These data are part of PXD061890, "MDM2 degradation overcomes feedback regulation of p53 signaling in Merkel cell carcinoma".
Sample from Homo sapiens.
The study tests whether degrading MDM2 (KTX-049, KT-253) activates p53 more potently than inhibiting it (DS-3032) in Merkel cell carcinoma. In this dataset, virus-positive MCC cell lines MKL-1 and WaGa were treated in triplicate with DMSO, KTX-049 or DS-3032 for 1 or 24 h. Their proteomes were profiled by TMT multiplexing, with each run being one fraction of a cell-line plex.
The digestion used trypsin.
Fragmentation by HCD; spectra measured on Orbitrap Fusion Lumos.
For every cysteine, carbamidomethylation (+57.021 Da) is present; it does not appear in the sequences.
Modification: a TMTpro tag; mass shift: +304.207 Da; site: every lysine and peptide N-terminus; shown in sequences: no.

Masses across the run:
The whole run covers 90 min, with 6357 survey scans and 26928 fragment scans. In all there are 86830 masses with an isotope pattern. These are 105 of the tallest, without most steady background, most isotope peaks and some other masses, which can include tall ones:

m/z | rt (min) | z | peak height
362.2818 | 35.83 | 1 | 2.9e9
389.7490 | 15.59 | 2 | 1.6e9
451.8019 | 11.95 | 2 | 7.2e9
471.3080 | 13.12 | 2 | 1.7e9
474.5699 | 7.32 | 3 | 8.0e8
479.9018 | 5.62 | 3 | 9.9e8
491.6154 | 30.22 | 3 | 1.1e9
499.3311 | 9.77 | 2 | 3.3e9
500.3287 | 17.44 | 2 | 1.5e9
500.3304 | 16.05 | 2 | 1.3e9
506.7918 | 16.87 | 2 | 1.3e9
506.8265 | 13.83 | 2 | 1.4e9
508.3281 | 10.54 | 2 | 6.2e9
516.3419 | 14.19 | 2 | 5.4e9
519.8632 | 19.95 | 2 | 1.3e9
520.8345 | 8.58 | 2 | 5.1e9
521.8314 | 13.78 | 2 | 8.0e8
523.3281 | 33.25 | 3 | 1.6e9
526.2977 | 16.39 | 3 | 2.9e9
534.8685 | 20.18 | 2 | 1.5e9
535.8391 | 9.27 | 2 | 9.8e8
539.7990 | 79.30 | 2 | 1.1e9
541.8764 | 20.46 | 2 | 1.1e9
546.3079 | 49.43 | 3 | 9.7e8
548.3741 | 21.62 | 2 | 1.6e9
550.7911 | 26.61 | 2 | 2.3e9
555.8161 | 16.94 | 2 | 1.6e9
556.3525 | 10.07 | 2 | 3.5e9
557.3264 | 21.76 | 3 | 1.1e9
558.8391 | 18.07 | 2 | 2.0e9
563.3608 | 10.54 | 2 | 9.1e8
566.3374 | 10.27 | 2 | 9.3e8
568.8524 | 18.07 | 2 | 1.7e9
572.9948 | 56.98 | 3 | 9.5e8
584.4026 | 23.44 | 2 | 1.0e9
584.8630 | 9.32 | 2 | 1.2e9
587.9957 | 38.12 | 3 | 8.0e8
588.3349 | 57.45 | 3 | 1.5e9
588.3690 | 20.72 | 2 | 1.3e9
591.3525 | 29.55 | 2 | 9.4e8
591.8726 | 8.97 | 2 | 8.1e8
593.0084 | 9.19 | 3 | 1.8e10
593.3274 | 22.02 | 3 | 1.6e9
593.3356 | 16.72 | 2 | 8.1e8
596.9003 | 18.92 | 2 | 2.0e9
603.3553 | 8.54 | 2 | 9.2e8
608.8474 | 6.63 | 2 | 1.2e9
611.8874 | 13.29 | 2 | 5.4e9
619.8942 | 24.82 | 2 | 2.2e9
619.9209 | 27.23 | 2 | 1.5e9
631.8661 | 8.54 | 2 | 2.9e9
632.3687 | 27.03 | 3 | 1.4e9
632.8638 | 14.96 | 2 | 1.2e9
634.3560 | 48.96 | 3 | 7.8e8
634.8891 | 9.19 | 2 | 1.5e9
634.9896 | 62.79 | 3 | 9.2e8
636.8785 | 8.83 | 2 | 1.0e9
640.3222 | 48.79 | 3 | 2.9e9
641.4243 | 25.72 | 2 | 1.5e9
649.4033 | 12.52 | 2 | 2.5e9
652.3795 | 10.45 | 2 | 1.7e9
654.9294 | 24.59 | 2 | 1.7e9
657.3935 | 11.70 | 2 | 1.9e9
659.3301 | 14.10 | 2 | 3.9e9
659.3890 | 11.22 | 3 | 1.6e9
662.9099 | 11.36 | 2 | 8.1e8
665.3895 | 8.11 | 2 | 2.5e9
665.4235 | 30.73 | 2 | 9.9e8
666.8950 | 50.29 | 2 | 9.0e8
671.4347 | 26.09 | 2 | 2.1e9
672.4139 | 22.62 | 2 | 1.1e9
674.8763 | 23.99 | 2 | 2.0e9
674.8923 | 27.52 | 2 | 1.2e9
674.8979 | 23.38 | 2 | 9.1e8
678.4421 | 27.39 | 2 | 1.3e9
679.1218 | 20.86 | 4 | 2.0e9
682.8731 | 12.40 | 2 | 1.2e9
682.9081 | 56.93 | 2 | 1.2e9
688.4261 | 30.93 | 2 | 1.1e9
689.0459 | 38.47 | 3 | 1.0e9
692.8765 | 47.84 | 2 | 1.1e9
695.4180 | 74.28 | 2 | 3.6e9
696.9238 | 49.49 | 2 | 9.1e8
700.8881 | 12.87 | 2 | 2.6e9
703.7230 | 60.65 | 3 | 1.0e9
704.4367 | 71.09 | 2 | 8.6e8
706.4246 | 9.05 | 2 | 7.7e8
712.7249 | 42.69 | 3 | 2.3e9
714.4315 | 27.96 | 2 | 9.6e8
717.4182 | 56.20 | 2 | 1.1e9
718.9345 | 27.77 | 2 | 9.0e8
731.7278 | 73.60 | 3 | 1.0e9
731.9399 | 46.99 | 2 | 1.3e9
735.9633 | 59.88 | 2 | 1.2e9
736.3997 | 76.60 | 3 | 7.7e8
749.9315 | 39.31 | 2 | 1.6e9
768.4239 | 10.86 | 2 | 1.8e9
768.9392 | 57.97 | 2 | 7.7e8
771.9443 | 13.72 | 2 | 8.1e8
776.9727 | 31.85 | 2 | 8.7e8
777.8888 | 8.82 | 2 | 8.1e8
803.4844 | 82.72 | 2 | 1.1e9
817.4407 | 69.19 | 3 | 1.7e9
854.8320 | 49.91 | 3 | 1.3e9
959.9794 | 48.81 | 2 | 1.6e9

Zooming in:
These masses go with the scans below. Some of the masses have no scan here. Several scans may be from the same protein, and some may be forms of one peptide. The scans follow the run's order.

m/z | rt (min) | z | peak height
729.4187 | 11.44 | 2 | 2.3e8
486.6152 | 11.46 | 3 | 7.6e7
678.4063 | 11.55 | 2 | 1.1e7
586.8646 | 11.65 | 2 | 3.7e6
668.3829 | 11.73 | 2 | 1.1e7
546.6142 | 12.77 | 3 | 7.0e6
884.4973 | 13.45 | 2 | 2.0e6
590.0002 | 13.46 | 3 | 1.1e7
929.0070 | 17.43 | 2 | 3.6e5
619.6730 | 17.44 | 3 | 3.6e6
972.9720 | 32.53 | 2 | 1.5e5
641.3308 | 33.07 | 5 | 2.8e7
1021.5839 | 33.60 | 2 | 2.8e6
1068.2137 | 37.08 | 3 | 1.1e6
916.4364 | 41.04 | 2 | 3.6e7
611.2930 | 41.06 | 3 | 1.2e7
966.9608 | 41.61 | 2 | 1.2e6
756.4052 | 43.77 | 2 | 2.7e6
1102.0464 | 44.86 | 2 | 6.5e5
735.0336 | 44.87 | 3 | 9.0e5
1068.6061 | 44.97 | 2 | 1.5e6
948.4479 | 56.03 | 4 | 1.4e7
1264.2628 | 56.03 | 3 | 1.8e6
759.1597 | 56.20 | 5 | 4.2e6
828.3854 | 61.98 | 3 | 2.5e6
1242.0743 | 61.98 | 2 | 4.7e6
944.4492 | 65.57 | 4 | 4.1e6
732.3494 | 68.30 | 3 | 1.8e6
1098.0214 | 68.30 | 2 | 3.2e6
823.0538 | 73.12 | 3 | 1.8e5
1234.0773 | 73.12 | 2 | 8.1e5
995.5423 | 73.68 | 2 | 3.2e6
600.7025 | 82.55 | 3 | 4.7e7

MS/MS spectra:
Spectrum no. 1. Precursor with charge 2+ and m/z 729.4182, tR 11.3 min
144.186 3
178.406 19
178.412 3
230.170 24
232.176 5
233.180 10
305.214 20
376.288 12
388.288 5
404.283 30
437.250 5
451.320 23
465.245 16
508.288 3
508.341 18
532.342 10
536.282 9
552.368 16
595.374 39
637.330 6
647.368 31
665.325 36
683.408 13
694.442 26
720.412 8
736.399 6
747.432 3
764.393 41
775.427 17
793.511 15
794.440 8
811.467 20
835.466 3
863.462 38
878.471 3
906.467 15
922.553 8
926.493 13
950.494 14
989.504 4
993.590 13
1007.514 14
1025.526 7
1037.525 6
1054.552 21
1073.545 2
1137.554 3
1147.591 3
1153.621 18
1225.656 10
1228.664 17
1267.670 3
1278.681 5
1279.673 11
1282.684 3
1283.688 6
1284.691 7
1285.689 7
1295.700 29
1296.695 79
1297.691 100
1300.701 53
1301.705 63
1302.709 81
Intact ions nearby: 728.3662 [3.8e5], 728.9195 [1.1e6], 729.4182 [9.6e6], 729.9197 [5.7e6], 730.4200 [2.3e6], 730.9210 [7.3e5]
Identified fragments:
* 451.320 = y1
* 508.341 = y2
* 595.374 = y3
* 694.442 = y4
* 793.511 = y5
* 922.553 = y6
* 993.590 = y7
* 465.245 = b1
* 536.282 = b2
* 665.325 = b3
* 764.393 = b4
* 863.462 = b5
* 950.494 = b6
* 1007.514 = b7
* 989.504 = b7-H2O
* 437.250 = a1
* 508.288 = a2
* 637.330 = a3
* 736.399 = a4
* 835.466 = a5
* 720.412 = precursor-H2O++
* 305.214 = tag ion
Possible sequences:
1) CAEVVSGK, confident, 99%

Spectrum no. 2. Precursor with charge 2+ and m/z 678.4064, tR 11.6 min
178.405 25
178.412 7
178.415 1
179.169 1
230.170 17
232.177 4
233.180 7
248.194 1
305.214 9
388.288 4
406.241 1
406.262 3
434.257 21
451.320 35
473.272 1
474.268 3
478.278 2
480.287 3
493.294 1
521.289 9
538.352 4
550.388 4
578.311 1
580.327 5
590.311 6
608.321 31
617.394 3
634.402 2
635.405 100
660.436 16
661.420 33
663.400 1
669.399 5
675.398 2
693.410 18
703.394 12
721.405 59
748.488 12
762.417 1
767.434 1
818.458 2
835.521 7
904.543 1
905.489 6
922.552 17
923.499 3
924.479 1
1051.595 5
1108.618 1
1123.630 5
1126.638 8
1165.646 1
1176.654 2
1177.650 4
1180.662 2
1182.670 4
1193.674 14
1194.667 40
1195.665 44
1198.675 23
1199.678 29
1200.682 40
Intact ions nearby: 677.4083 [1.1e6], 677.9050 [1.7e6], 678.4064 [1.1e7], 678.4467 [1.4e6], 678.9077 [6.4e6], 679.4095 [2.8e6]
Identified fragments:
* 451.320 = y1
* 538.352 = y2
* 635.405 = y3
* 748.488 = y4
* 835.521 = y5
* 922.552 = y6
* 434.257 = b1
* 521.289 = b2
* 608.321 = b3
* 721.405 = b4
* 818.458 = b5
* 905.489 = b6
* 617.394 = y3-H2O
* 904.543 = y6-H2O
* 590.311 = b3-H2O
* 703.394 = b4-H2O
* 406.262 = a1
* 493.294 = a2
* 580.327 = a3
* 693.410 = a4
* 669.399 = precursor-H2O++
* 305.214 = tag ion
Possible sequences:
1) ESSLPSK, confident, 99%

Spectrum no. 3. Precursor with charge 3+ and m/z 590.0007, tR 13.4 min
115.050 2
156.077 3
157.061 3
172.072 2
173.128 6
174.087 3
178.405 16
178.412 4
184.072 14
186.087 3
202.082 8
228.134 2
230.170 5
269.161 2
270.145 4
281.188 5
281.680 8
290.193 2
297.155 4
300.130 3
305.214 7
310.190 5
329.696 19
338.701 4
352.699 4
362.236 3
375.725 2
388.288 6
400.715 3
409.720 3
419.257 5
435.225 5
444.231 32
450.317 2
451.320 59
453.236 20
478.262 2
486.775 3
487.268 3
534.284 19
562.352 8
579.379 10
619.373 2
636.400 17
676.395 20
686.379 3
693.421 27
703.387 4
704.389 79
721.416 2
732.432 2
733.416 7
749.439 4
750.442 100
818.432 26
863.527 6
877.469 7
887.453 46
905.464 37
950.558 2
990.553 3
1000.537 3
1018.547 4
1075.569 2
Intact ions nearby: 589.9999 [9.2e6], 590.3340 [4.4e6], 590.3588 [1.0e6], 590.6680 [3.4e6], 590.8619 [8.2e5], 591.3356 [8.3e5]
Identified fragments:
* 451.320 = y1
* 579.379 = y2
* 290.193 = y2++
* 636.400 = y3
* 693.421 = y4
* 750.442 = y5
* 375.725 = y5++
* 863.527 = y6
* 950.558 = y7
* 362.236 = b1
* 419.257 = b2
* 534.284 = b3
* 704.389 = b5
* 818.432 = b6
* 905.464 = b7
* 1018.547 = b8
* 1075.569 = b9
* 562.352 = y2-NH3
* 281.680 = y2-NH3++
* 619.373 = y3-NH3
* 310.190 = y3-NH3++
* 676.395 = y4-NH3
* 338.701 = y4-NH3++
* 733.416 = y5-NH3
* 686.379 = b5-H2O
* 887.453 = b7-H2O
* 1000.537 = b8-H2O
* 877.469 = a7
* 990.553 = a8
* 115.050 = internal GG
* 172.072 = internal GGG
* 174.087 = internal NS-CO
* 184.072 = internal NS-H2O
* 186.087 = internal GQ
* 202.082 = internal NS
* 228.134 = internal IN
* 300.130 = internal GGGQ
* 305.214 = tag ion
Possible sequences:
1) GGDGINSIGGGQK, confident, 99%

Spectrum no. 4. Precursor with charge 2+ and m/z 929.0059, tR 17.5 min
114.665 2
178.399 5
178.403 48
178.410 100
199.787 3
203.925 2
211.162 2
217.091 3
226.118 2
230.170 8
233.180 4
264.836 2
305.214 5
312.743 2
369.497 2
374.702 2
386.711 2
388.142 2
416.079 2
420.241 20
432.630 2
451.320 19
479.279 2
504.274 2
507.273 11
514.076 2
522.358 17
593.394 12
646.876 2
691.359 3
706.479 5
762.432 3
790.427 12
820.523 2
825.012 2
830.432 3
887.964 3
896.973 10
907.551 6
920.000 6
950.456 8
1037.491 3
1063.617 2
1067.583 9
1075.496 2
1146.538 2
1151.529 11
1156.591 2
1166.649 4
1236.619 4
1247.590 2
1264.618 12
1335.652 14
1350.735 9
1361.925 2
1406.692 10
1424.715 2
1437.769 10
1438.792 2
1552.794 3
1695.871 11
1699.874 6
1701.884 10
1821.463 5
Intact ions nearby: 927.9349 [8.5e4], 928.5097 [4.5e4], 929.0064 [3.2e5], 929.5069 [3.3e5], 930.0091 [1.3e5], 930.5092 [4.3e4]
Identified fragments:
* 451.320 = y1
* 522.358 = y2
* 593.394 = y3
* 706.479 = y4
* 820.523 = y5
* 907.551 = y6
* 1067.583 = y7
* 1166.649 = y8
* 1350.735 = y10
* 1437.769 = y11
* 420.241 = b1
* 507.273 = b2
* 691.359 = b4
* 790.427 = b5
* 950.456 = b6
* 1037.491 = b7
* 1151.529 = b8
* 1264.618 = b9
* 1335.652 = b10
* 1406.692 = b11
* 1247.590 = b9-NH3
* 479.279 = a2
* 762.432 = a5
* 1236.619 = a9
* 920.000 = precursor-H2O++
* 305.214 = tag ion
Possible sequences:
1) DSPSVCSNLAAK, confident, 99%

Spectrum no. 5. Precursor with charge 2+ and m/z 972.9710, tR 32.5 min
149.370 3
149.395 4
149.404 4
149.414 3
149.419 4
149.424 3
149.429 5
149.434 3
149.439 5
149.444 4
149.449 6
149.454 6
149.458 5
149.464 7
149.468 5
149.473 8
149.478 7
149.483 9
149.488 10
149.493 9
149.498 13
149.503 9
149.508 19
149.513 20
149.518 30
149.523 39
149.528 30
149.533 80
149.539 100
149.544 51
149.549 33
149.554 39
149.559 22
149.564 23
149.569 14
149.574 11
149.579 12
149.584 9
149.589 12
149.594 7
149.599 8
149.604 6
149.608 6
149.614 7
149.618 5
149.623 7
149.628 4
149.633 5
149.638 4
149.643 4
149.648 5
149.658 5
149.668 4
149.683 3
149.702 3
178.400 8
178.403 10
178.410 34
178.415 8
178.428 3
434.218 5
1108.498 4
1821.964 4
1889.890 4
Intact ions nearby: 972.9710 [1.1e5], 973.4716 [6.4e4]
Identified fragments:
* 434.218 = y3
* 1108.498 = y8
Possible sequences:
1) QFQEHFQFDVCR, possible, 60%

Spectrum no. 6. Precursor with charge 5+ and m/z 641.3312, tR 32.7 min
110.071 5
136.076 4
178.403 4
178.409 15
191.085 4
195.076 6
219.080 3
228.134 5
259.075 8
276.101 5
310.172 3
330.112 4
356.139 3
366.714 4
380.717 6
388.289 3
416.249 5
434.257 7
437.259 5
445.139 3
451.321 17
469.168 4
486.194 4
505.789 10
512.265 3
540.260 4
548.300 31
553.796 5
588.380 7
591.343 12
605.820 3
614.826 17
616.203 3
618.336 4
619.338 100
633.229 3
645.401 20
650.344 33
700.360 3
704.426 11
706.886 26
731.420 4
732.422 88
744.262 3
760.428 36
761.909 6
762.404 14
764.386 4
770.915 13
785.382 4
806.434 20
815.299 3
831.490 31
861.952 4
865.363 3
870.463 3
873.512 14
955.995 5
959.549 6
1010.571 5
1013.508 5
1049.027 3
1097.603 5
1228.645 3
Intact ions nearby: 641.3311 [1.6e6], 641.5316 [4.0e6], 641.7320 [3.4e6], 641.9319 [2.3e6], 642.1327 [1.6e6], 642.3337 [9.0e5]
Identified fragments:
* 451.321 = y1
* 588.380 = y2
* 645.401 = y3
* 760.428 = y4
* 380.717 = y4++
* 873.512 = y5
* 437.259 = y5++
* 1010.571 = y6
* 505.789 = y6++
* 1097.603 = y7
* 1228.645 = y8
* 614.826 = y8++
* 650.344 = y9++
* 706.886 = y10++
* 770.915 = y11++
* 806.434 = y12++
* 870.463 = y13++
* 955.995 = y15++
* 1013.508 = y16++
* 1049.027 = y17++
* 434.257 = b1
* 548.300 = b2
* 619.338 = b3
* 732.422 = b4
* 831.490 = b5
* 959.549 = b6
* 605.820 = y8-H2O++
* 761.909 = y11-H2O++
* 762.404 = y11-NH3++
* 861.952 = y13-NH3++
* 591.343 = a3
* 704.426 = a4
* 191.085 = internal M[Oxidation]A-CO
* 219.080 = internal M[Oxidation]A
* 228.134 = internal VQ
* 276.101 = internal QM[Oxidation]
* 356.139 = internal MSH
* 110.071 = immonium H
Possible sequences:
1) ENALVQM[Oxidation]ADGNQAQLAMSHLN[Deamidated]GHK, confident, 99%

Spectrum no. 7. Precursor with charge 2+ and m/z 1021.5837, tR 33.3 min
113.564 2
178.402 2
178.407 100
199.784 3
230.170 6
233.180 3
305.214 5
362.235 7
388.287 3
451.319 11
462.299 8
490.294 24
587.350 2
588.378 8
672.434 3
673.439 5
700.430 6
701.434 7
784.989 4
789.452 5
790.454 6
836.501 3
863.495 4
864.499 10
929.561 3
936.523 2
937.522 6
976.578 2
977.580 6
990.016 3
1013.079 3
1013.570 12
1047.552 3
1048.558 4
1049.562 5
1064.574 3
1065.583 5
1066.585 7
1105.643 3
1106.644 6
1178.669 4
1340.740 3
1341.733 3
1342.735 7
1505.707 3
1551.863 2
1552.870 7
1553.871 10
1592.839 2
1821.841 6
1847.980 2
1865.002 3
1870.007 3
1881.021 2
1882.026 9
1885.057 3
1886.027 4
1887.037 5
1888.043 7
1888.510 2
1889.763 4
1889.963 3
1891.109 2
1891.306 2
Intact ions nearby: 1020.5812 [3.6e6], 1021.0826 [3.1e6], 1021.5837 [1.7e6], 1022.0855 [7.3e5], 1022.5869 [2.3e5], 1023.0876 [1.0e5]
Identified fragments:
* 451.319 = y1
* 588.378 = y2
* 789.452 = y4
* 936.523 = y5
* 1064.574 = y6
* 362.235 = b1
* 490.294 = b2
* 587.350 = b3
* 700.430 = b4
* 863.495 = b5
* 976.578 = b6
* 1047.552 = y6-NH3
* 462.299 = a2
* 672.434 = a4
* 305.214 = tag ion
* 673.439 = a4 iso1
* 701.434 = b4 iso1
* 790.454 = y4 iso1
* 864.499 = b5 iso1
* 937.522 = y5 iso1
* 977.580 = b6 iso1
* 1048.558 = y6-NH3 iso1
* 1049.562 = y6-NH3 iso2
* 1065.583 = y6 iso1
* 1066.585 = y6 iso2
Possible sequences:
1) GQPIYIQFSNHK isolated at M+2, confident, 99%

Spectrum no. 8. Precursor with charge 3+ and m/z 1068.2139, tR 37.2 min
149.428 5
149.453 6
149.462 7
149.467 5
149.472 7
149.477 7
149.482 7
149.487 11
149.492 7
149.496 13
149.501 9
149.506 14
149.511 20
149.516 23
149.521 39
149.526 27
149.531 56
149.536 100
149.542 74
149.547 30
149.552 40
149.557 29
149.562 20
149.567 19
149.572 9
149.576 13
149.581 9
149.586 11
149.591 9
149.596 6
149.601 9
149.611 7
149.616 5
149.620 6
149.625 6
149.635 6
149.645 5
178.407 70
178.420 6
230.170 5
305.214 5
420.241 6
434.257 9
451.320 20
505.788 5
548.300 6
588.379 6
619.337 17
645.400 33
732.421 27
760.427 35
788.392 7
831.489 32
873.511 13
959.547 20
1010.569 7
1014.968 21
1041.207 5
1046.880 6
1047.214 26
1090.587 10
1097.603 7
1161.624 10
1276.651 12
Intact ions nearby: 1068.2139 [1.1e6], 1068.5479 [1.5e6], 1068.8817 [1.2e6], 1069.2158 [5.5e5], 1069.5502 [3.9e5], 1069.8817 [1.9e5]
Same neutral mass as scan 6, in a different charge state, but 4 min later. A modification may sit on another residue here, which would move the fragments between the two sites. Shared peaks include scan 6's y1, y2, y3, y4, y5, y6, y6++ and y7.
Identified fragments:
* 451.320 = y1
* 588.379 = y2
* 645.400 = y3
* 760.427 = y4
* 873.511 = y5
* 1010.569 = y6
* 505.788 = y6++
* 1097.603 = y7
* 434.257 = b1
* 548.300 = b2
* 619.337 = b3
* 732.421 = b4
* 831.489 = b5
* 959.547 = b6
* 1090.587 = b7
* 1161.624 = b8
* 1276.651 = b9
* 1046.880 = precursor-CH4SO+++
* 305.214 = tag ion
Possible sequences:
1) ENALVQMADGNQAQLAM[Oxidation]SHLN[Deamidated]GHK, confident, 99%

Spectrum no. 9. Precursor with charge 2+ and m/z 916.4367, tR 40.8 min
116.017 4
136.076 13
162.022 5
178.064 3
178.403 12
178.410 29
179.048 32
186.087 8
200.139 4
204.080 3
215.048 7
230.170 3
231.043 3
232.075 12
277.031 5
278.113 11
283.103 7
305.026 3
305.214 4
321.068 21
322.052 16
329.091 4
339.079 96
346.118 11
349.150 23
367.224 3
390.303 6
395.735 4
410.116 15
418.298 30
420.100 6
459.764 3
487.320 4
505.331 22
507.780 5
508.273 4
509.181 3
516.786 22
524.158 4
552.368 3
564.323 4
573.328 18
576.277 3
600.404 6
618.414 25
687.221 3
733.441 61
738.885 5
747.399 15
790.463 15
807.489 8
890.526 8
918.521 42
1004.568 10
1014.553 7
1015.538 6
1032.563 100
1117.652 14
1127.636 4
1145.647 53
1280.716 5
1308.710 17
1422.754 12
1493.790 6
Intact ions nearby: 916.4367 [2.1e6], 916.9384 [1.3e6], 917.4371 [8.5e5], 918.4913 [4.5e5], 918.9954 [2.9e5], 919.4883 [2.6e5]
Identified fragments:
* 179.048 = y1
* 339.079 = y2
* 410.116 = y3
* 524.158 = y4
* 687.221 = y5
* 418.298 = b1
* 505.331 = b2
* 618.414 = b3
* 733.441 = b4
* 790.463 = b5
* 918.521 = b6
* 1032.563 = b7
* 1145.647 = b8
* 1308.710 = b9
* 1422.754 = b10
* 1493.790 = b11
* 321.068 = y2-H2O
* 487.320 = b2-H2O
* 600.404 = b3-H2O
* 1014.553 = b7-H2O
* 1015.538 = b7-NH3
* 1127.636 = b8-H2O
* 390.303 = a1
* 890.526 = a6
* 1004.568 = a7
* 1117.652 = a8
* 1280.716 = a9
* 186.087 = internal GQ
* 204.080 = internal AC-CO
* 232.075 = internal AC
* 278.113 = internal YN
* 346.118 = internal NAC
* 349.150 = internal YNA
* 509.181 = internal YNAC
* 136.076 = immonium Y
* 305.214 = tag ion
Possible sequences:
1) LSLDGQNIYNACC, confident, 99%

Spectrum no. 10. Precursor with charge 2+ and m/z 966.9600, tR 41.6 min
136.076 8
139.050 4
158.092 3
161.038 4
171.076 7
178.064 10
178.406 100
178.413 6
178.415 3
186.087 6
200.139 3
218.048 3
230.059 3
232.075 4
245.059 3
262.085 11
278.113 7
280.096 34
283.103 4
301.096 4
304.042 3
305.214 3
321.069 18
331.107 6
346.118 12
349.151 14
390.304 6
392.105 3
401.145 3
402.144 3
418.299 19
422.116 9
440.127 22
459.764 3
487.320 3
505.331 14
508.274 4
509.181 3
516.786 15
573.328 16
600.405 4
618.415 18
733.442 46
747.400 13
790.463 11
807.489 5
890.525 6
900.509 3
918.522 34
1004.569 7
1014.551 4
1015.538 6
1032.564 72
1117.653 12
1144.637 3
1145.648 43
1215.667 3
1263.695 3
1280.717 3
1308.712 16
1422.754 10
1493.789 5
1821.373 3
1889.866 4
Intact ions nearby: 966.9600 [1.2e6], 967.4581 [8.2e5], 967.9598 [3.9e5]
Against scan 9, the neutral mass is about 101.05 Da heavier. Shared peaks include scan 9's b4, b5, b6, b7, b8, b9, b10 and b11. Shifted by that mass: that scan's y1 to 280.096 (y2 here), y2 to 440.127 (y3 here).
Identified fragments:
* 280.096 = y2
* 440.127 = y3
* 418.299 = b1
* 505.331 = b2
* 618.415 = b3
* 733.442 = b4
* 790.463 = b5
* 918.522 = b6
* 1032.564 = b7
* 1145.648 = b8
* 1308.712 = b9
* 1422.754 = b10
* 1493.789 = b11
* 262.085 = y2-H2O
* 422.116 = y3-H2O
* 487.320 = b2-H2O
* 600.405 = b3-H2O
* 900.509 = b6-H2O
* 1014.551 = b7-H2O
* 1015.538 = b7-NH3
* 390.304 = a1
* 890.525 = a6
* 1004.569 = a7
* 1117.653 = a8
* 1280.717 = a9
* 158.092 = internal GQ-CO
* 186.087 = internal GQ
* 232.075 = internal AC
* 278.113 = internal YN
* 321.069 = internal CC
* 346.118 = internal NAC
* 349.151 = internal YNA
* 392.105 = internal ACC
* 509.181 = internal YNAC
* 136.076 = immonium Y
* 305.214 = tag ion
Possible sequences:
1) LSLDGQNIYNACCT, confident, 99%

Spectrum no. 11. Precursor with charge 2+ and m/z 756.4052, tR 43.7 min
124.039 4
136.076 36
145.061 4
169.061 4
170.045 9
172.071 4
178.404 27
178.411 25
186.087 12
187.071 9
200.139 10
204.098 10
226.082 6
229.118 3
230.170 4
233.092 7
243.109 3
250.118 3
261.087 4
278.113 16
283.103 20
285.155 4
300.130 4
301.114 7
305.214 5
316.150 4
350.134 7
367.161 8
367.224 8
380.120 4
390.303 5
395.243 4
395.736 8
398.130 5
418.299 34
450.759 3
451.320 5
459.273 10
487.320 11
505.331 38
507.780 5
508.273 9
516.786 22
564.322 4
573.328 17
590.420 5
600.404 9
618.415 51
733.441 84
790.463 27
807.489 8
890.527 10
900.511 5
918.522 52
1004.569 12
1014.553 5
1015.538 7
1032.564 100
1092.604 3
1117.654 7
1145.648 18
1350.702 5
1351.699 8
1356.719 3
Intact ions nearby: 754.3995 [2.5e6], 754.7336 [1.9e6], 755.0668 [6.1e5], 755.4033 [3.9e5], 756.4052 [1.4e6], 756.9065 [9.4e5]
Compared with scan 9, the neutral mass is about 320.06 Da lighter. Shared peaks include that scan's b1, b2, b3, b4, b5, b6, b7 and b8. Shifted by that mass: scan 9's y4 to 204.098 (y2 here), y5 to 367.161 (y3 here).
Identified fragments:
* 204.098 = y2
* 367.161 = y3
* 418.299 = b1
* 505.331 = b2
* 618.415 = b3
* 733.441 = b4
* 790.463 = b5
* 918.522 = b6
* 1032.564 = b7
* 1145.648 = b8
* 186.087 = y2-H2O
* 187.071 = y2-NH3
* 350.134 = y3-NH3
* 487.320 = b2-H2O
* 600.404 = b3-H2O
* 900.511 = b6-H2O
* 1014.553 = b7-H2O
* 1015.538 = b7-NH3
* 390.303 = a1
* 590.420 = a3
* 890.527 = a6
* 1004.569 = a7
* 1117.654 = a8
* 229.118 = internal LD
* 243.109 = internal QN
* 250.118 = internal YN-CO
* 278.113 = internal YN
* 300.130 = internal GQN
* 301.114 = internal DGQ
* 316.150 = internal SLD
* 136.076 = immonium Y
* 305.214 = tag ion
Possible sequences:
1) LSLDGQNIYNA, confident, 99%

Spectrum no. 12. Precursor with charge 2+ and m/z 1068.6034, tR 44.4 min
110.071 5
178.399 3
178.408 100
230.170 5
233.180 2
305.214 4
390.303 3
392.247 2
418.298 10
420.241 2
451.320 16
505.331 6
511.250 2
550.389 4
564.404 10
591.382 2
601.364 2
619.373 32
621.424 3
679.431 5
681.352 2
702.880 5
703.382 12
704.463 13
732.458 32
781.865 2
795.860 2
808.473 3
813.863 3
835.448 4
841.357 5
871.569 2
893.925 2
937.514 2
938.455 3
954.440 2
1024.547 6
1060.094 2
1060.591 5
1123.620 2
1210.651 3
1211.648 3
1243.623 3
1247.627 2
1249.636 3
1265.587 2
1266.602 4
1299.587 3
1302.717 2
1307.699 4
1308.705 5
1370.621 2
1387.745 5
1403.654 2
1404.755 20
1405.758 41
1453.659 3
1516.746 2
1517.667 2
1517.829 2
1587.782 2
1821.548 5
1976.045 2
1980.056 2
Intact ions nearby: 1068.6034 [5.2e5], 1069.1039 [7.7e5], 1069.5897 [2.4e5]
Identified fragments:
* 451.320 = y1
* 564.404 = y2
* 679.431 = y3
* 808.473 = y4
* 937.514 = y5
* 1024.547 = y6
* 1123.620 = y7
* 1210.651 = y8
* 1307.699 = y9
* 1404.755 = y10
* 702.880 = y10++
* 1517.829 = y11
* 418.298 = b1
* 505.331 = b2
* 619.373 = b3
* 732.458 = b4
* 601.364 = b3-H2O
* 390.303 = a1
* 591.382 = a3
* 704.463 = a4
* 1060.094 = precursor-NH3++
* 305.214 = tag ion
* 1211.648 = y8 iso1
* 1308.705 = y9 iso1
Possible sequences:
1) LSNIPPSVSEEDLK, confident, 99%

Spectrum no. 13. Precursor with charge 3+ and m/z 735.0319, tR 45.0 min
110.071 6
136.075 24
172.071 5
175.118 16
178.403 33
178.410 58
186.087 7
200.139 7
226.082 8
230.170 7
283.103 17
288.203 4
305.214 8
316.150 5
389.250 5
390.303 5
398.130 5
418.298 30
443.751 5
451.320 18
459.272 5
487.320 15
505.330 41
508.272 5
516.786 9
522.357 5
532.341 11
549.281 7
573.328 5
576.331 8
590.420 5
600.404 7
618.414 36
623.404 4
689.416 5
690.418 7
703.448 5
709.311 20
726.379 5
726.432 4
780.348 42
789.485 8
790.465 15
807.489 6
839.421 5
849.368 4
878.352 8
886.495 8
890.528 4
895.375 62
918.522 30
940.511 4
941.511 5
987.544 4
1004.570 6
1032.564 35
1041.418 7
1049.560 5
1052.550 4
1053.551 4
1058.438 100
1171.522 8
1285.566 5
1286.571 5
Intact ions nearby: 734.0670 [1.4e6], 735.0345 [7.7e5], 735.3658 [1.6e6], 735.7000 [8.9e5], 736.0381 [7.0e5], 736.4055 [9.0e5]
Against scan 10, the neutral mass is about 270.17 Da heavier. Shared peaks include that scan's b1, b2, b3, b5, b6 and b7.
Identified fragments:
* 175.118 = y1
* 288.203 = y2
* 389.250 = y3
* 549.281 = y4
* 709.311 = y5
* 780.348 = y6
* 895.375 = y7
* 1058.438 = y8
* 1171.522 = y9
* 1285.566 = y10
* 418.298 = b1
* 505.330 = b2
* 618.414 = b3
* 790.465 = b5
* 918.522 = b6
* 1032.564 = b7
* 878.352 = y7-NH3
* 1041.418 = y8-NH3
* 487.320 = b2-H2O
* 600.404 = b3-H2O
* 390.303 = a1
* 590.420 = a3
* 890.528 = a6
* 1004.570 = a7
* 186.087 = internal GQ
* 316.150 = internal SLD
* 136.075 = immonium Y
* 305.214 = tag ion
* 1286.571 = y10 iso1
Possible sequences:
1) LSLDGQNIYN[Deamidated]ACCTLR, confident, 99%

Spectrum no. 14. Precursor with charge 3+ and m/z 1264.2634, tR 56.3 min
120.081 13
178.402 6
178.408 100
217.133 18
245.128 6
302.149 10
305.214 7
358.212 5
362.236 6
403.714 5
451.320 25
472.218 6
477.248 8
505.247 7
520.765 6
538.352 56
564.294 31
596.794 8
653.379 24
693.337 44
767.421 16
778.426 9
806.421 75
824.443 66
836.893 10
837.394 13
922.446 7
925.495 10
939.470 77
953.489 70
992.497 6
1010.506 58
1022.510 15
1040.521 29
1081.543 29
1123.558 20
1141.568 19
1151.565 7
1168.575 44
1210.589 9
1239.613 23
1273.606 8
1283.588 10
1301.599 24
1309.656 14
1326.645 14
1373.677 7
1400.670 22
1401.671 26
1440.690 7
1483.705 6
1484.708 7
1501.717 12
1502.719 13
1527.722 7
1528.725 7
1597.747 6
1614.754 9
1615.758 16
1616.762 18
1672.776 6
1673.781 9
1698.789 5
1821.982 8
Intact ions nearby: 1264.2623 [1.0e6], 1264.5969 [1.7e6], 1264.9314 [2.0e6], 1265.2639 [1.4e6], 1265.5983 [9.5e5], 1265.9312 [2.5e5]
Identified fragments:
* 451.320 = y1
* 538.352 = y2
* 653.379 = y3
* 767.421 = y4
* 824.443 = y5
* 939.470 = y6
* 1010.506 = y7
* 1081.543 = y8
* 1168.575 = y9
* 1239.613 = y10
* 1326.645 = y11
* 1440.690 = y12
* 1527.722 = y13
* 1614.754 = y14
* 362.236 = b1
* 564.294 = b3
* 693.337 = b4
* 806.421 = b5
* 953.489 = b6
* 1040.521 = b7
* 1141.568 = b8
* 1301.599 = b9
* 1400.670 = b10
* 1501.717 = b11
* 1615.758 = b12
* 1672.776 = b13
* 922.446 = y6-NH3
* 992.497 = y7-H2O
* 1022.510 = b7-H2O
* 1123.558 = b8-H2O
* 1283.588 = b9-H2O
* 1483.705 = b11-H2O
* 1597.747 = b12-H2O
* 778.426 = a5
* 925.495 = a6
* 1273.606 = a9
* 217.133 = internal PF-CO
* 245.128 = internal PF
* 302.149 = internal GPF
* 358.212 = internal PFI
* 505.247 = internal PFIM[Oxidation]
* 120.081 = immonium F
* 305.214 = tag ion
* 1401.671 = b10 iso1
* 1484.708 = b11-H2O iso1
* 1502.719 = b11 iso1
* 1528.725 = y13 iso1
* 1616.762 = b12 iso1
* 1673.781 = b13 iso1
Possible sequences:
1) GSDELFSTCVTNGPFIM[Oxidation]SSNSASAAN[Deamidated]GNDSK, probable, 95%

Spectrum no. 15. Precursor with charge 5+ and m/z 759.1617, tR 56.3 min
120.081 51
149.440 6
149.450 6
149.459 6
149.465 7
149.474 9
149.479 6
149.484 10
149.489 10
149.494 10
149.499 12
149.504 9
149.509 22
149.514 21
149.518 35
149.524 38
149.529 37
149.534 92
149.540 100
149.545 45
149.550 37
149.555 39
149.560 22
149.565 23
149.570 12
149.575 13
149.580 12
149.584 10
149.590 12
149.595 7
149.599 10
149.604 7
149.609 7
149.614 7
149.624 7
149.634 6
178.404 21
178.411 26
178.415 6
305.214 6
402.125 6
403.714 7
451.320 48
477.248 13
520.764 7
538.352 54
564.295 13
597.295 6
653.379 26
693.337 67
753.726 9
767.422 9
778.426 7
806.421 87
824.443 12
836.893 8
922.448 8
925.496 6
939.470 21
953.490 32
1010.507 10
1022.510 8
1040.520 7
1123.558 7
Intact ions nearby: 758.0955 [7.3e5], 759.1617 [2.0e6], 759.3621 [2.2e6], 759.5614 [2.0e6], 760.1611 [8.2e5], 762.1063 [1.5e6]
Identified fragments:
* 451.320 = y1
* 538.352 = y2
* 653.379 = y3
* 767.422 = y4
* 824.443 = y5
* 939.470 = y6
* 1010.507 = y7
* 564.295 = b3
* 693.337 = b4
* 806.421 = b5
* 953.490 = b6
* 1040.520 = b7
* 922.448 = y6-NH3
* 1022.510 = b7-H2O
* 1123.558 = b8-H2O
* 778.426 = a5
* 925.496 = a6
* 402.125 = internal N[Deamidated]GND
* 120.081 = immonium F
* 305.214 = tag ion
Possible sequences:
1) GSDELFSTCVTNGPFIM[Oxidation]SSNSASAAN[Deamidated]GNDSK isolated at M+1, probable, 90%

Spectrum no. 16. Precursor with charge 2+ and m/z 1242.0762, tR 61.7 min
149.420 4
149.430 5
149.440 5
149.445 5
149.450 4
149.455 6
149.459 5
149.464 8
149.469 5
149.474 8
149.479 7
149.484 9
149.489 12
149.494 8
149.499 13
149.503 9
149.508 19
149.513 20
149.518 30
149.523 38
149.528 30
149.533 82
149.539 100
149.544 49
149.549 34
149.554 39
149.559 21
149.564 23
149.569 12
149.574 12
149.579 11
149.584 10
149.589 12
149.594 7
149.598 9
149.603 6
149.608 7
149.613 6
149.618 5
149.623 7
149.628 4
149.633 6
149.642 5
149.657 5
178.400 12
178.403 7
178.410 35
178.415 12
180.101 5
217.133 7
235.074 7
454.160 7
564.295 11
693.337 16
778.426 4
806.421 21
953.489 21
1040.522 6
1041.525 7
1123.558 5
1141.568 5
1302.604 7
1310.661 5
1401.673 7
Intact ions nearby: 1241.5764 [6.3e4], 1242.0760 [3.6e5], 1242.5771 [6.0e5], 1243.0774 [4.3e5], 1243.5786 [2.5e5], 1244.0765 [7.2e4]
Compared with scan 14, this peptide measures about 1307.63 Da lighter. Recurring here: scan 14's b3, b4, b5, b6, b7 and b8.
Identified fragments:
* 454.160 = y4
* 564.295 = b3
* 693.337 = b4
* 806.421 = b5
* 953.489 = b6
* 1040.522 = b7
* 1141.568 = b8
* 1123.558 = b8-H2O
* 778.426 = a5
* 1041.525 = b7 iso1
Possible sequences:
1) GSDELFSTCVTNGPFIM[Oxidation]SSN, probable, 85%

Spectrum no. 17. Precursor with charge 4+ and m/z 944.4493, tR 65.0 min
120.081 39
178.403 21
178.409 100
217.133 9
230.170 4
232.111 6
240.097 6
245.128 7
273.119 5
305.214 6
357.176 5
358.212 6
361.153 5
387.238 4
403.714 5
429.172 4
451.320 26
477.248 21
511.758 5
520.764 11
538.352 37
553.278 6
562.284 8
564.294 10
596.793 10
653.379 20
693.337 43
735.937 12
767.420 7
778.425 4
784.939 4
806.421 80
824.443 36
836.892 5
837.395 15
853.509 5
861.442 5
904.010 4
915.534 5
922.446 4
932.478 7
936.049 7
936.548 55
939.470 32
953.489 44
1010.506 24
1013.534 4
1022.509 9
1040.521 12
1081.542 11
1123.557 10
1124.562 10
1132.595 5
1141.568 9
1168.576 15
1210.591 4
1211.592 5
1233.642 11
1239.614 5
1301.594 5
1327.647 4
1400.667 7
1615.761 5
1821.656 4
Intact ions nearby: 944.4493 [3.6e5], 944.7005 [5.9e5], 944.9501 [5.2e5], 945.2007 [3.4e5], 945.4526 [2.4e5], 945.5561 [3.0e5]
Compared with scan 14, the neutral mass is about 16.00 Da lighter. Shared peaks include that scan's y3, y4, y5, y6, y7, y8, y9 and y10.
Identified fragments:
* 451.320 = y1
* 538.352 = y2
* 653.379 = y3
* 767.420 = y4
* 824.443 = y5
* 939.470 = y6
* 1010.506 = y7
* 1081.542 = y8
* 1168.576 = y9
* 1239.614 = y10
* 564.294 = b3
* 693.337 = b4
* 806.421 = b5
* 953.489 = b6
* 1040.521 = b7
* 1141.568 = b8
* 1301.594 = b9
* 1400.667 = b10
* 1615.761 = b12
* 922.446 = y6-NH3
* 1022.509 = b7-H2O
* 1123.557 = b8-H2O
* 778.425 = a5
* 217.133 = internal PF-CO
* 245.128 = internal PF
* 273.119 = internal TNG
* 358.212 = internal PFI
* 361.153 = internal TCV
* 120.081 = immonium F
* 305.214 = tag ion
* 1124.562 = b8-H2O iso1
Possible sequences:
1) GSDELFSTCVTNGPFIMSSNSASAAN[Deamidated]GNDSK, confident, 99%

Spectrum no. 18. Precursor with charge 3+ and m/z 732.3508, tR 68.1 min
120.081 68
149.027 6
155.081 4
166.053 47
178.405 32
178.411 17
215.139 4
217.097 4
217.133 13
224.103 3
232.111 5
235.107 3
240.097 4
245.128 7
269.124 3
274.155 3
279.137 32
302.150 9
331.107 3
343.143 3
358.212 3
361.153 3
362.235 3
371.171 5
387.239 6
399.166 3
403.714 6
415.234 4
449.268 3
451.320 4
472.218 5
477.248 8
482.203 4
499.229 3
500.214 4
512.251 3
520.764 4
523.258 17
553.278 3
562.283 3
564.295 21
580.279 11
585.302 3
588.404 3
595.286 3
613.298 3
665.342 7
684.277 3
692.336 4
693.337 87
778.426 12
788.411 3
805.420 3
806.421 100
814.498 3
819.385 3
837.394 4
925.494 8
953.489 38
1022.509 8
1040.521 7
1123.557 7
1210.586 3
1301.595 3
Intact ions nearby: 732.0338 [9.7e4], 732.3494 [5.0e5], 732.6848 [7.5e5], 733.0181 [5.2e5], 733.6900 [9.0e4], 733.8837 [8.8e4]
Against scan 16, the neutral mass is about 288.11 Da lighter. Shared peaks include scan 16's b3, b4, b5, b6 and b7. Moved by the same mass: scan 16's y4 to 166.053 (y1 here).
Identified fragments:
* 166.053 = y1
* 279.137 = y2
* 523.258 = y4
* 580.279 = y5
* 362.235 = b1
* 449.268 = b2
* 564.295 = b3
* 693.337 = b4
* 806.421 = b5
* 953.489 = b6
* 1040.521 = b7
* 1301.595 = b9
* 215.139 = y2-CH4SO
* 788.411 = b5-H2O
* 1022.509 = b7-H2O
* 1123.557 = b8-H2O
* 665.342 = a4
* 778.426 = a5
* 925.494 = a6
* 155.081 = internal GP
* 217.097 = internal FS-H2O
* 217.133 = internal PF-CO
* 235.107 = internal FS
* 245.128 = internal PF
* 269.124 = internal NGP
* 302.150 = internal GPF
* 343.143 = internal TCV-H2O
* 358.212 = internal PFI
* 361.153 = internal TCV
* 415.234 = internal GPFI
* 120.081 = immonium F
Possible sequences:
1) GSDELFSTCVTNGPFIM[Oxidation], confident, 99%

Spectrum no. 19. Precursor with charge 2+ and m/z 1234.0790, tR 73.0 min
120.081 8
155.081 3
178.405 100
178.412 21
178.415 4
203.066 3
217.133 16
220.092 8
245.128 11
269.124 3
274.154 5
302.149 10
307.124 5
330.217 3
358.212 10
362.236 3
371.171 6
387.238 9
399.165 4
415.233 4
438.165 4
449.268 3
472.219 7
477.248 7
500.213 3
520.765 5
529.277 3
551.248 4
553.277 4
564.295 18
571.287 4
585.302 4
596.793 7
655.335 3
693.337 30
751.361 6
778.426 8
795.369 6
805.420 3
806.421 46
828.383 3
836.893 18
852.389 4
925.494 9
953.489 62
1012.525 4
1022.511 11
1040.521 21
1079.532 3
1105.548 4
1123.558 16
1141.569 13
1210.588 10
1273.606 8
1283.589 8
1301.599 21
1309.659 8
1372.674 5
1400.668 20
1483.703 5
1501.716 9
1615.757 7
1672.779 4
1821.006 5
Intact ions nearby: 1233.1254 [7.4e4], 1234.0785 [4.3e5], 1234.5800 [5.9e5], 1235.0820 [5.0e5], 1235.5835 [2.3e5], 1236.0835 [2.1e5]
Relative to scan 16, this peptide measures about 15.99 Da lighter. The peaks in common include scan 16's b3, b4, b5, b6, b7 and b8. Shifted by that mass: that scan's y4 to 438.165.
Identified fragments:
* 220.092 = y2
* 307.124 = y3
* 438.165 = y4
* 551.248 = y5
* 795.369 = y7
* 852.389 = y8
* 362.236 = b1
* 449.268 = b2
* 564.295 = b3
* 693.337 = b4
* 806.421 = b5
* 953.489 = b6
* 1040.521 = b7
* 1141.569 = b8
* 1301.599 = b9
* 1400.668 = b10
* 1501.716 = b11
* 1615.757 = b12
* 1672.779 = b13
* 203.066 = y2-NH3
* 1022.511 = b7-H2O
* 1123.558 = b8-H2O
* 1283.589 = b9-H2O
* 1483.703 = b11-H2O
* 778.426 = a5
* 925.494 = a6
* 1012.525 = a7
* 1273.606 = a9
* 1372.674 = a10
* 155.081 = internal GP
* 217.133 = internal PF-CO
* 245.128 = internal PF
* 269.124 = internal NGP
* 302.149 = internal GPF
* 358.212 = internal PFI
* 415.233 = internal GPFI
* 120.081 = immonium F
Possible sequences:
1) GSDELFSTCVTNGPFIMSSN, confident, 99%

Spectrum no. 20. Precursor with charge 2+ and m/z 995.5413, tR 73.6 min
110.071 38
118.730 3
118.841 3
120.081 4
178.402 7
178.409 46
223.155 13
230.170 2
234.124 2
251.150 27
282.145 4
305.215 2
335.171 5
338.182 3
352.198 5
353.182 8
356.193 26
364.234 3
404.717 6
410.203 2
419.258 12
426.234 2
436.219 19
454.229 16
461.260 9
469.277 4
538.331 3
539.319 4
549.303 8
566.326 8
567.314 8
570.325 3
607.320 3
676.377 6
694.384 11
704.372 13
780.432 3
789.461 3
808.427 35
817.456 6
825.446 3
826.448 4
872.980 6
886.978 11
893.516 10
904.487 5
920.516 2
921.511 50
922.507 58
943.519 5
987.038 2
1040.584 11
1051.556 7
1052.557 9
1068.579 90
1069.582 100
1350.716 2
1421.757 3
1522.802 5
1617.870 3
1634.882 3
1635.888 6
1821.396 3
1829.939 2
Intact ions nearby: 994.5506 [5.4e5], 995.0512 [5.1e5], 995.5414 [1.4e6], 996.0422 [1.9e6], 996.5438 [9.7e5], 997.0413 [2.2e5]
Identified fragments:
* 356.193 = y3
* 469.277 = y4
* 570.325 = y5
* 825.446 = y8
* 922.507 = y9
* 419.258 = b1
* 566.326 = b2
* 694.384 = b3
* 808.427 = b4
* 921.511 = b5
* 1068.579 = b6
* 1634.882 = b12
* 338.182 = y3-H2O
* 704.372 = y13-NH3++
* 549.303 = b2-NH3
* 676.377 = b3-H2O
* 904.487 = b5-NH3
* 1051.556 = b6-NH3
* 1617.870 = b12-NH3
* 538.331 = a2
* 780.432 = a4
* 893.516 = a5
* 1040.584 = a6
* 223.155 = internal LH-CO
* 251.150 = internal LH
* 282.145 = internal PPS
* 352.198 = internal TLH
* 353.182 = internal PPSA
* 364.234 = internal LHL
* 454.229 = internal PPSAT
* 567.314 = internal PPSATL
* 607.320 = internal PSATLH
* 110.071 = immonium H
* 120.081 = immonium F
* 305.215 = tag ion
* 1052.557 = b6-NH3 iso1
* 1069.582 = b6 iso1
Possible sequences:
1) NFQNIFPPSATLHLS, confident, 99%

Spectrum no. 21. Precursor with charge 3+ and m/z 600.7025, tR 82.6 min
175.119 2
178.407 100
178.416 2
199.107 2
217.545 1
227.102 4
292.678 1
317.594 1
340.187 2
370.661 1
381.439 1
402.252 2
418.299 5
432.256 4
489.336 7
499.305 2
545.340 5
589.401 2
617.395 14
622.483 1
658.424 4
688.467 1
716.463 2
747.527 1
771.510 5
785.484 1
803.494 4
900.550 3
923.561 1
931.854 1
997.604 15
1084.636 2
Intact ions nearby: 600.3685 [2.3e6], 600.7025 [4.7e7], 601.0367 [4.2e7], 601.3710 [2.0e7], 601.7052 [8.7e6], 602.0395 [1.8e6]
Identified fragments:
* 175.119 = y1
* 432.256 = y4
* 545.340 = y5
* 658.424 = y6
* 771.510 = y7
* 997.604 = y9
* 499.305 = y9++
* 1084.636 = y10
* 418.299 = b1
* 489.336 = b2
* 617.395 = b3
* 716.463 = b4
* 803.494 = b5
* 900.550 = b6
* 785.484 = b5-H2O
* 589.401 = a3
* 688.467 = a4
* 340.187 = internal PEL
Possible sequences:
1) LAQVSPELLLASVR, confident, 99%

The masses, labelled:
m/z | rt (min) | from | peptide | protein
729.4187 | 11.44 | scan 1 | CAEVVSGK | IARS2
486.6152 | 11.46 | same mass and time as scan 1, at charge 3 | CAEVVSGK | IARS2
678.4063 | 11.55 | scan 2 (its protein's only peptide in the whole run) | ESSLPSK | ERLIN1 (rests on one peptide)
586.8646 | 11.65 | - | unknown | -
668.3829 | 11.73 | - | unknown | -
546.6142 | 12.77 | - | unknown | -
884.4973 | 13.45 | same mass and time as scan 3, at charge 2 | GGDGINSIGGGQK | PLOD2
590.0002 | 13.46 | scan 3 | GGDGINSIGGGQK | PLOD2
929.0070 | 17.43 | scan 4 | DSPSVCSNLAAK | ZC3H7B
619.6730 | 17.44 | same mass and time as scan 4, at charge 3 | DSPSVCSNLAAK | ZC3H7B
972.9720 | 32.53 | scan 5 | QFQEHFQFDVCR (uncertain) | ZC3H7B, if the peptide is right
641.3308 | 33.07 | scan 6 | ENALVQM[Oxidation]ADGNQAQLAMSHLN[Deamidated]GHK | PTBP1
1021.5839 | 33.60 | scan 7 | GQPIYIQFSNHK isolated at M+2 | PTBP1
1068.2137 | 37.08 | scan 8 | ENALVQMADGNQAQLAM[Oxidation]SHLN[Deamidated]GHK | PTBP1
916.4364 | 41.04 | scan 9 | LSLDGQNIYNACC | PTBP1
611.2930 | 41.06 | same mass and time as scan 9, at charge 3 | LSLDGQNIYNACC | PTBP1
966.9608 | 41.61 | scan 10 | LSLDGQNIYNACCT | PTBP1
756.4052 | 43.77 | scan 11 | LSLDGQNIYNA | PTBP1
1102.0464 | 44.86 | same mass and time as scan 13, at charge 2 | LSLDGQNIYN[Deamidated]ACCTLR | PTBP1
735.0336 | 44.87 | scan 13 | LSLDGQNIYN[Deamidated]ACCTLR | PTBP1
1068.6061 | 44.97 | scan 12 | LSNIPPSVSEEDLK | PTBP1
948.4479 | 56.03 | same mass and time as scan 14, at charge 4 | GSDELFSTCVTNGPFIM[Oxidation]SSNSASAAN[Deamidated]GNDSK | PTBP1
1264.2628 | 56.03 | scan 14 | GSDELFSTCVTNGPFIM[Oxidation]SSNSASAAN[Deamidated]GNDSK | PTBP1
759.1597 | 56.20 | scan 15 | GSDELFSTCVTNGPFIM[Oxidation]SSNSASAAN[Deamidated]GNDSK isolated at M+1 | PTBP1
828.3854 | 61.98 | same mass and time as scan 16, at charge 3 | GSDELFSTCVTNGPFIM[Oxidation]SSN | PTBP1
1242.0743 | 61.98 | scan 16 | GSDELFSTCVTNGPFIM[Oxidation]SSN | PTBP1
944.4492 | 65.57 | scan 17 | GSDELFSTCVTNGPFIMSSNSASAAN[Deamidated]GNDSK | PTBP1
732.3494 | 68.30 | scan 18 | GSDELFSTCVTNGPFIM[Oxidation] | PTBP1
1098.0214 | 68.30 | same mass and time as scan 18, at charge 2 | GSDELFSTCVTNGPFIM[Oxidation] | PTBP1
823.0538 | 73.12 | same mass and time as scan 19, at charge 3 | GSDELFSTCVTNGPFIMSSN | PTBP1
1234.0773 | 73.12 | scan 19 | GSDELFSTCVTNGPFIMSSN | PTBP1
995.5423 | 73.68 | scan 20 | NFQNIFPPSATLHLS | PTBP1 (or a close relative)
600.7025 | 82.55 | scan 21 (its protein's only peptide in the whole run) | LAQVSPELLLASVR | XPOT (rests on one peptide)

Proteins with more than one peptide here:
- Scans 6, 7, 8, 9, 10, 11, 12, 13, 14, 15, 16, 17, 18, 19 and 20: 11 peptides of Polypyrimidine tract-binding protein 1 (PTBP1, P26599). These scans cover residues 15-45, 123-134, 239-254, 401-424 and 471-497 of its 557 residues. 1 of the peptides could also come from a close relative.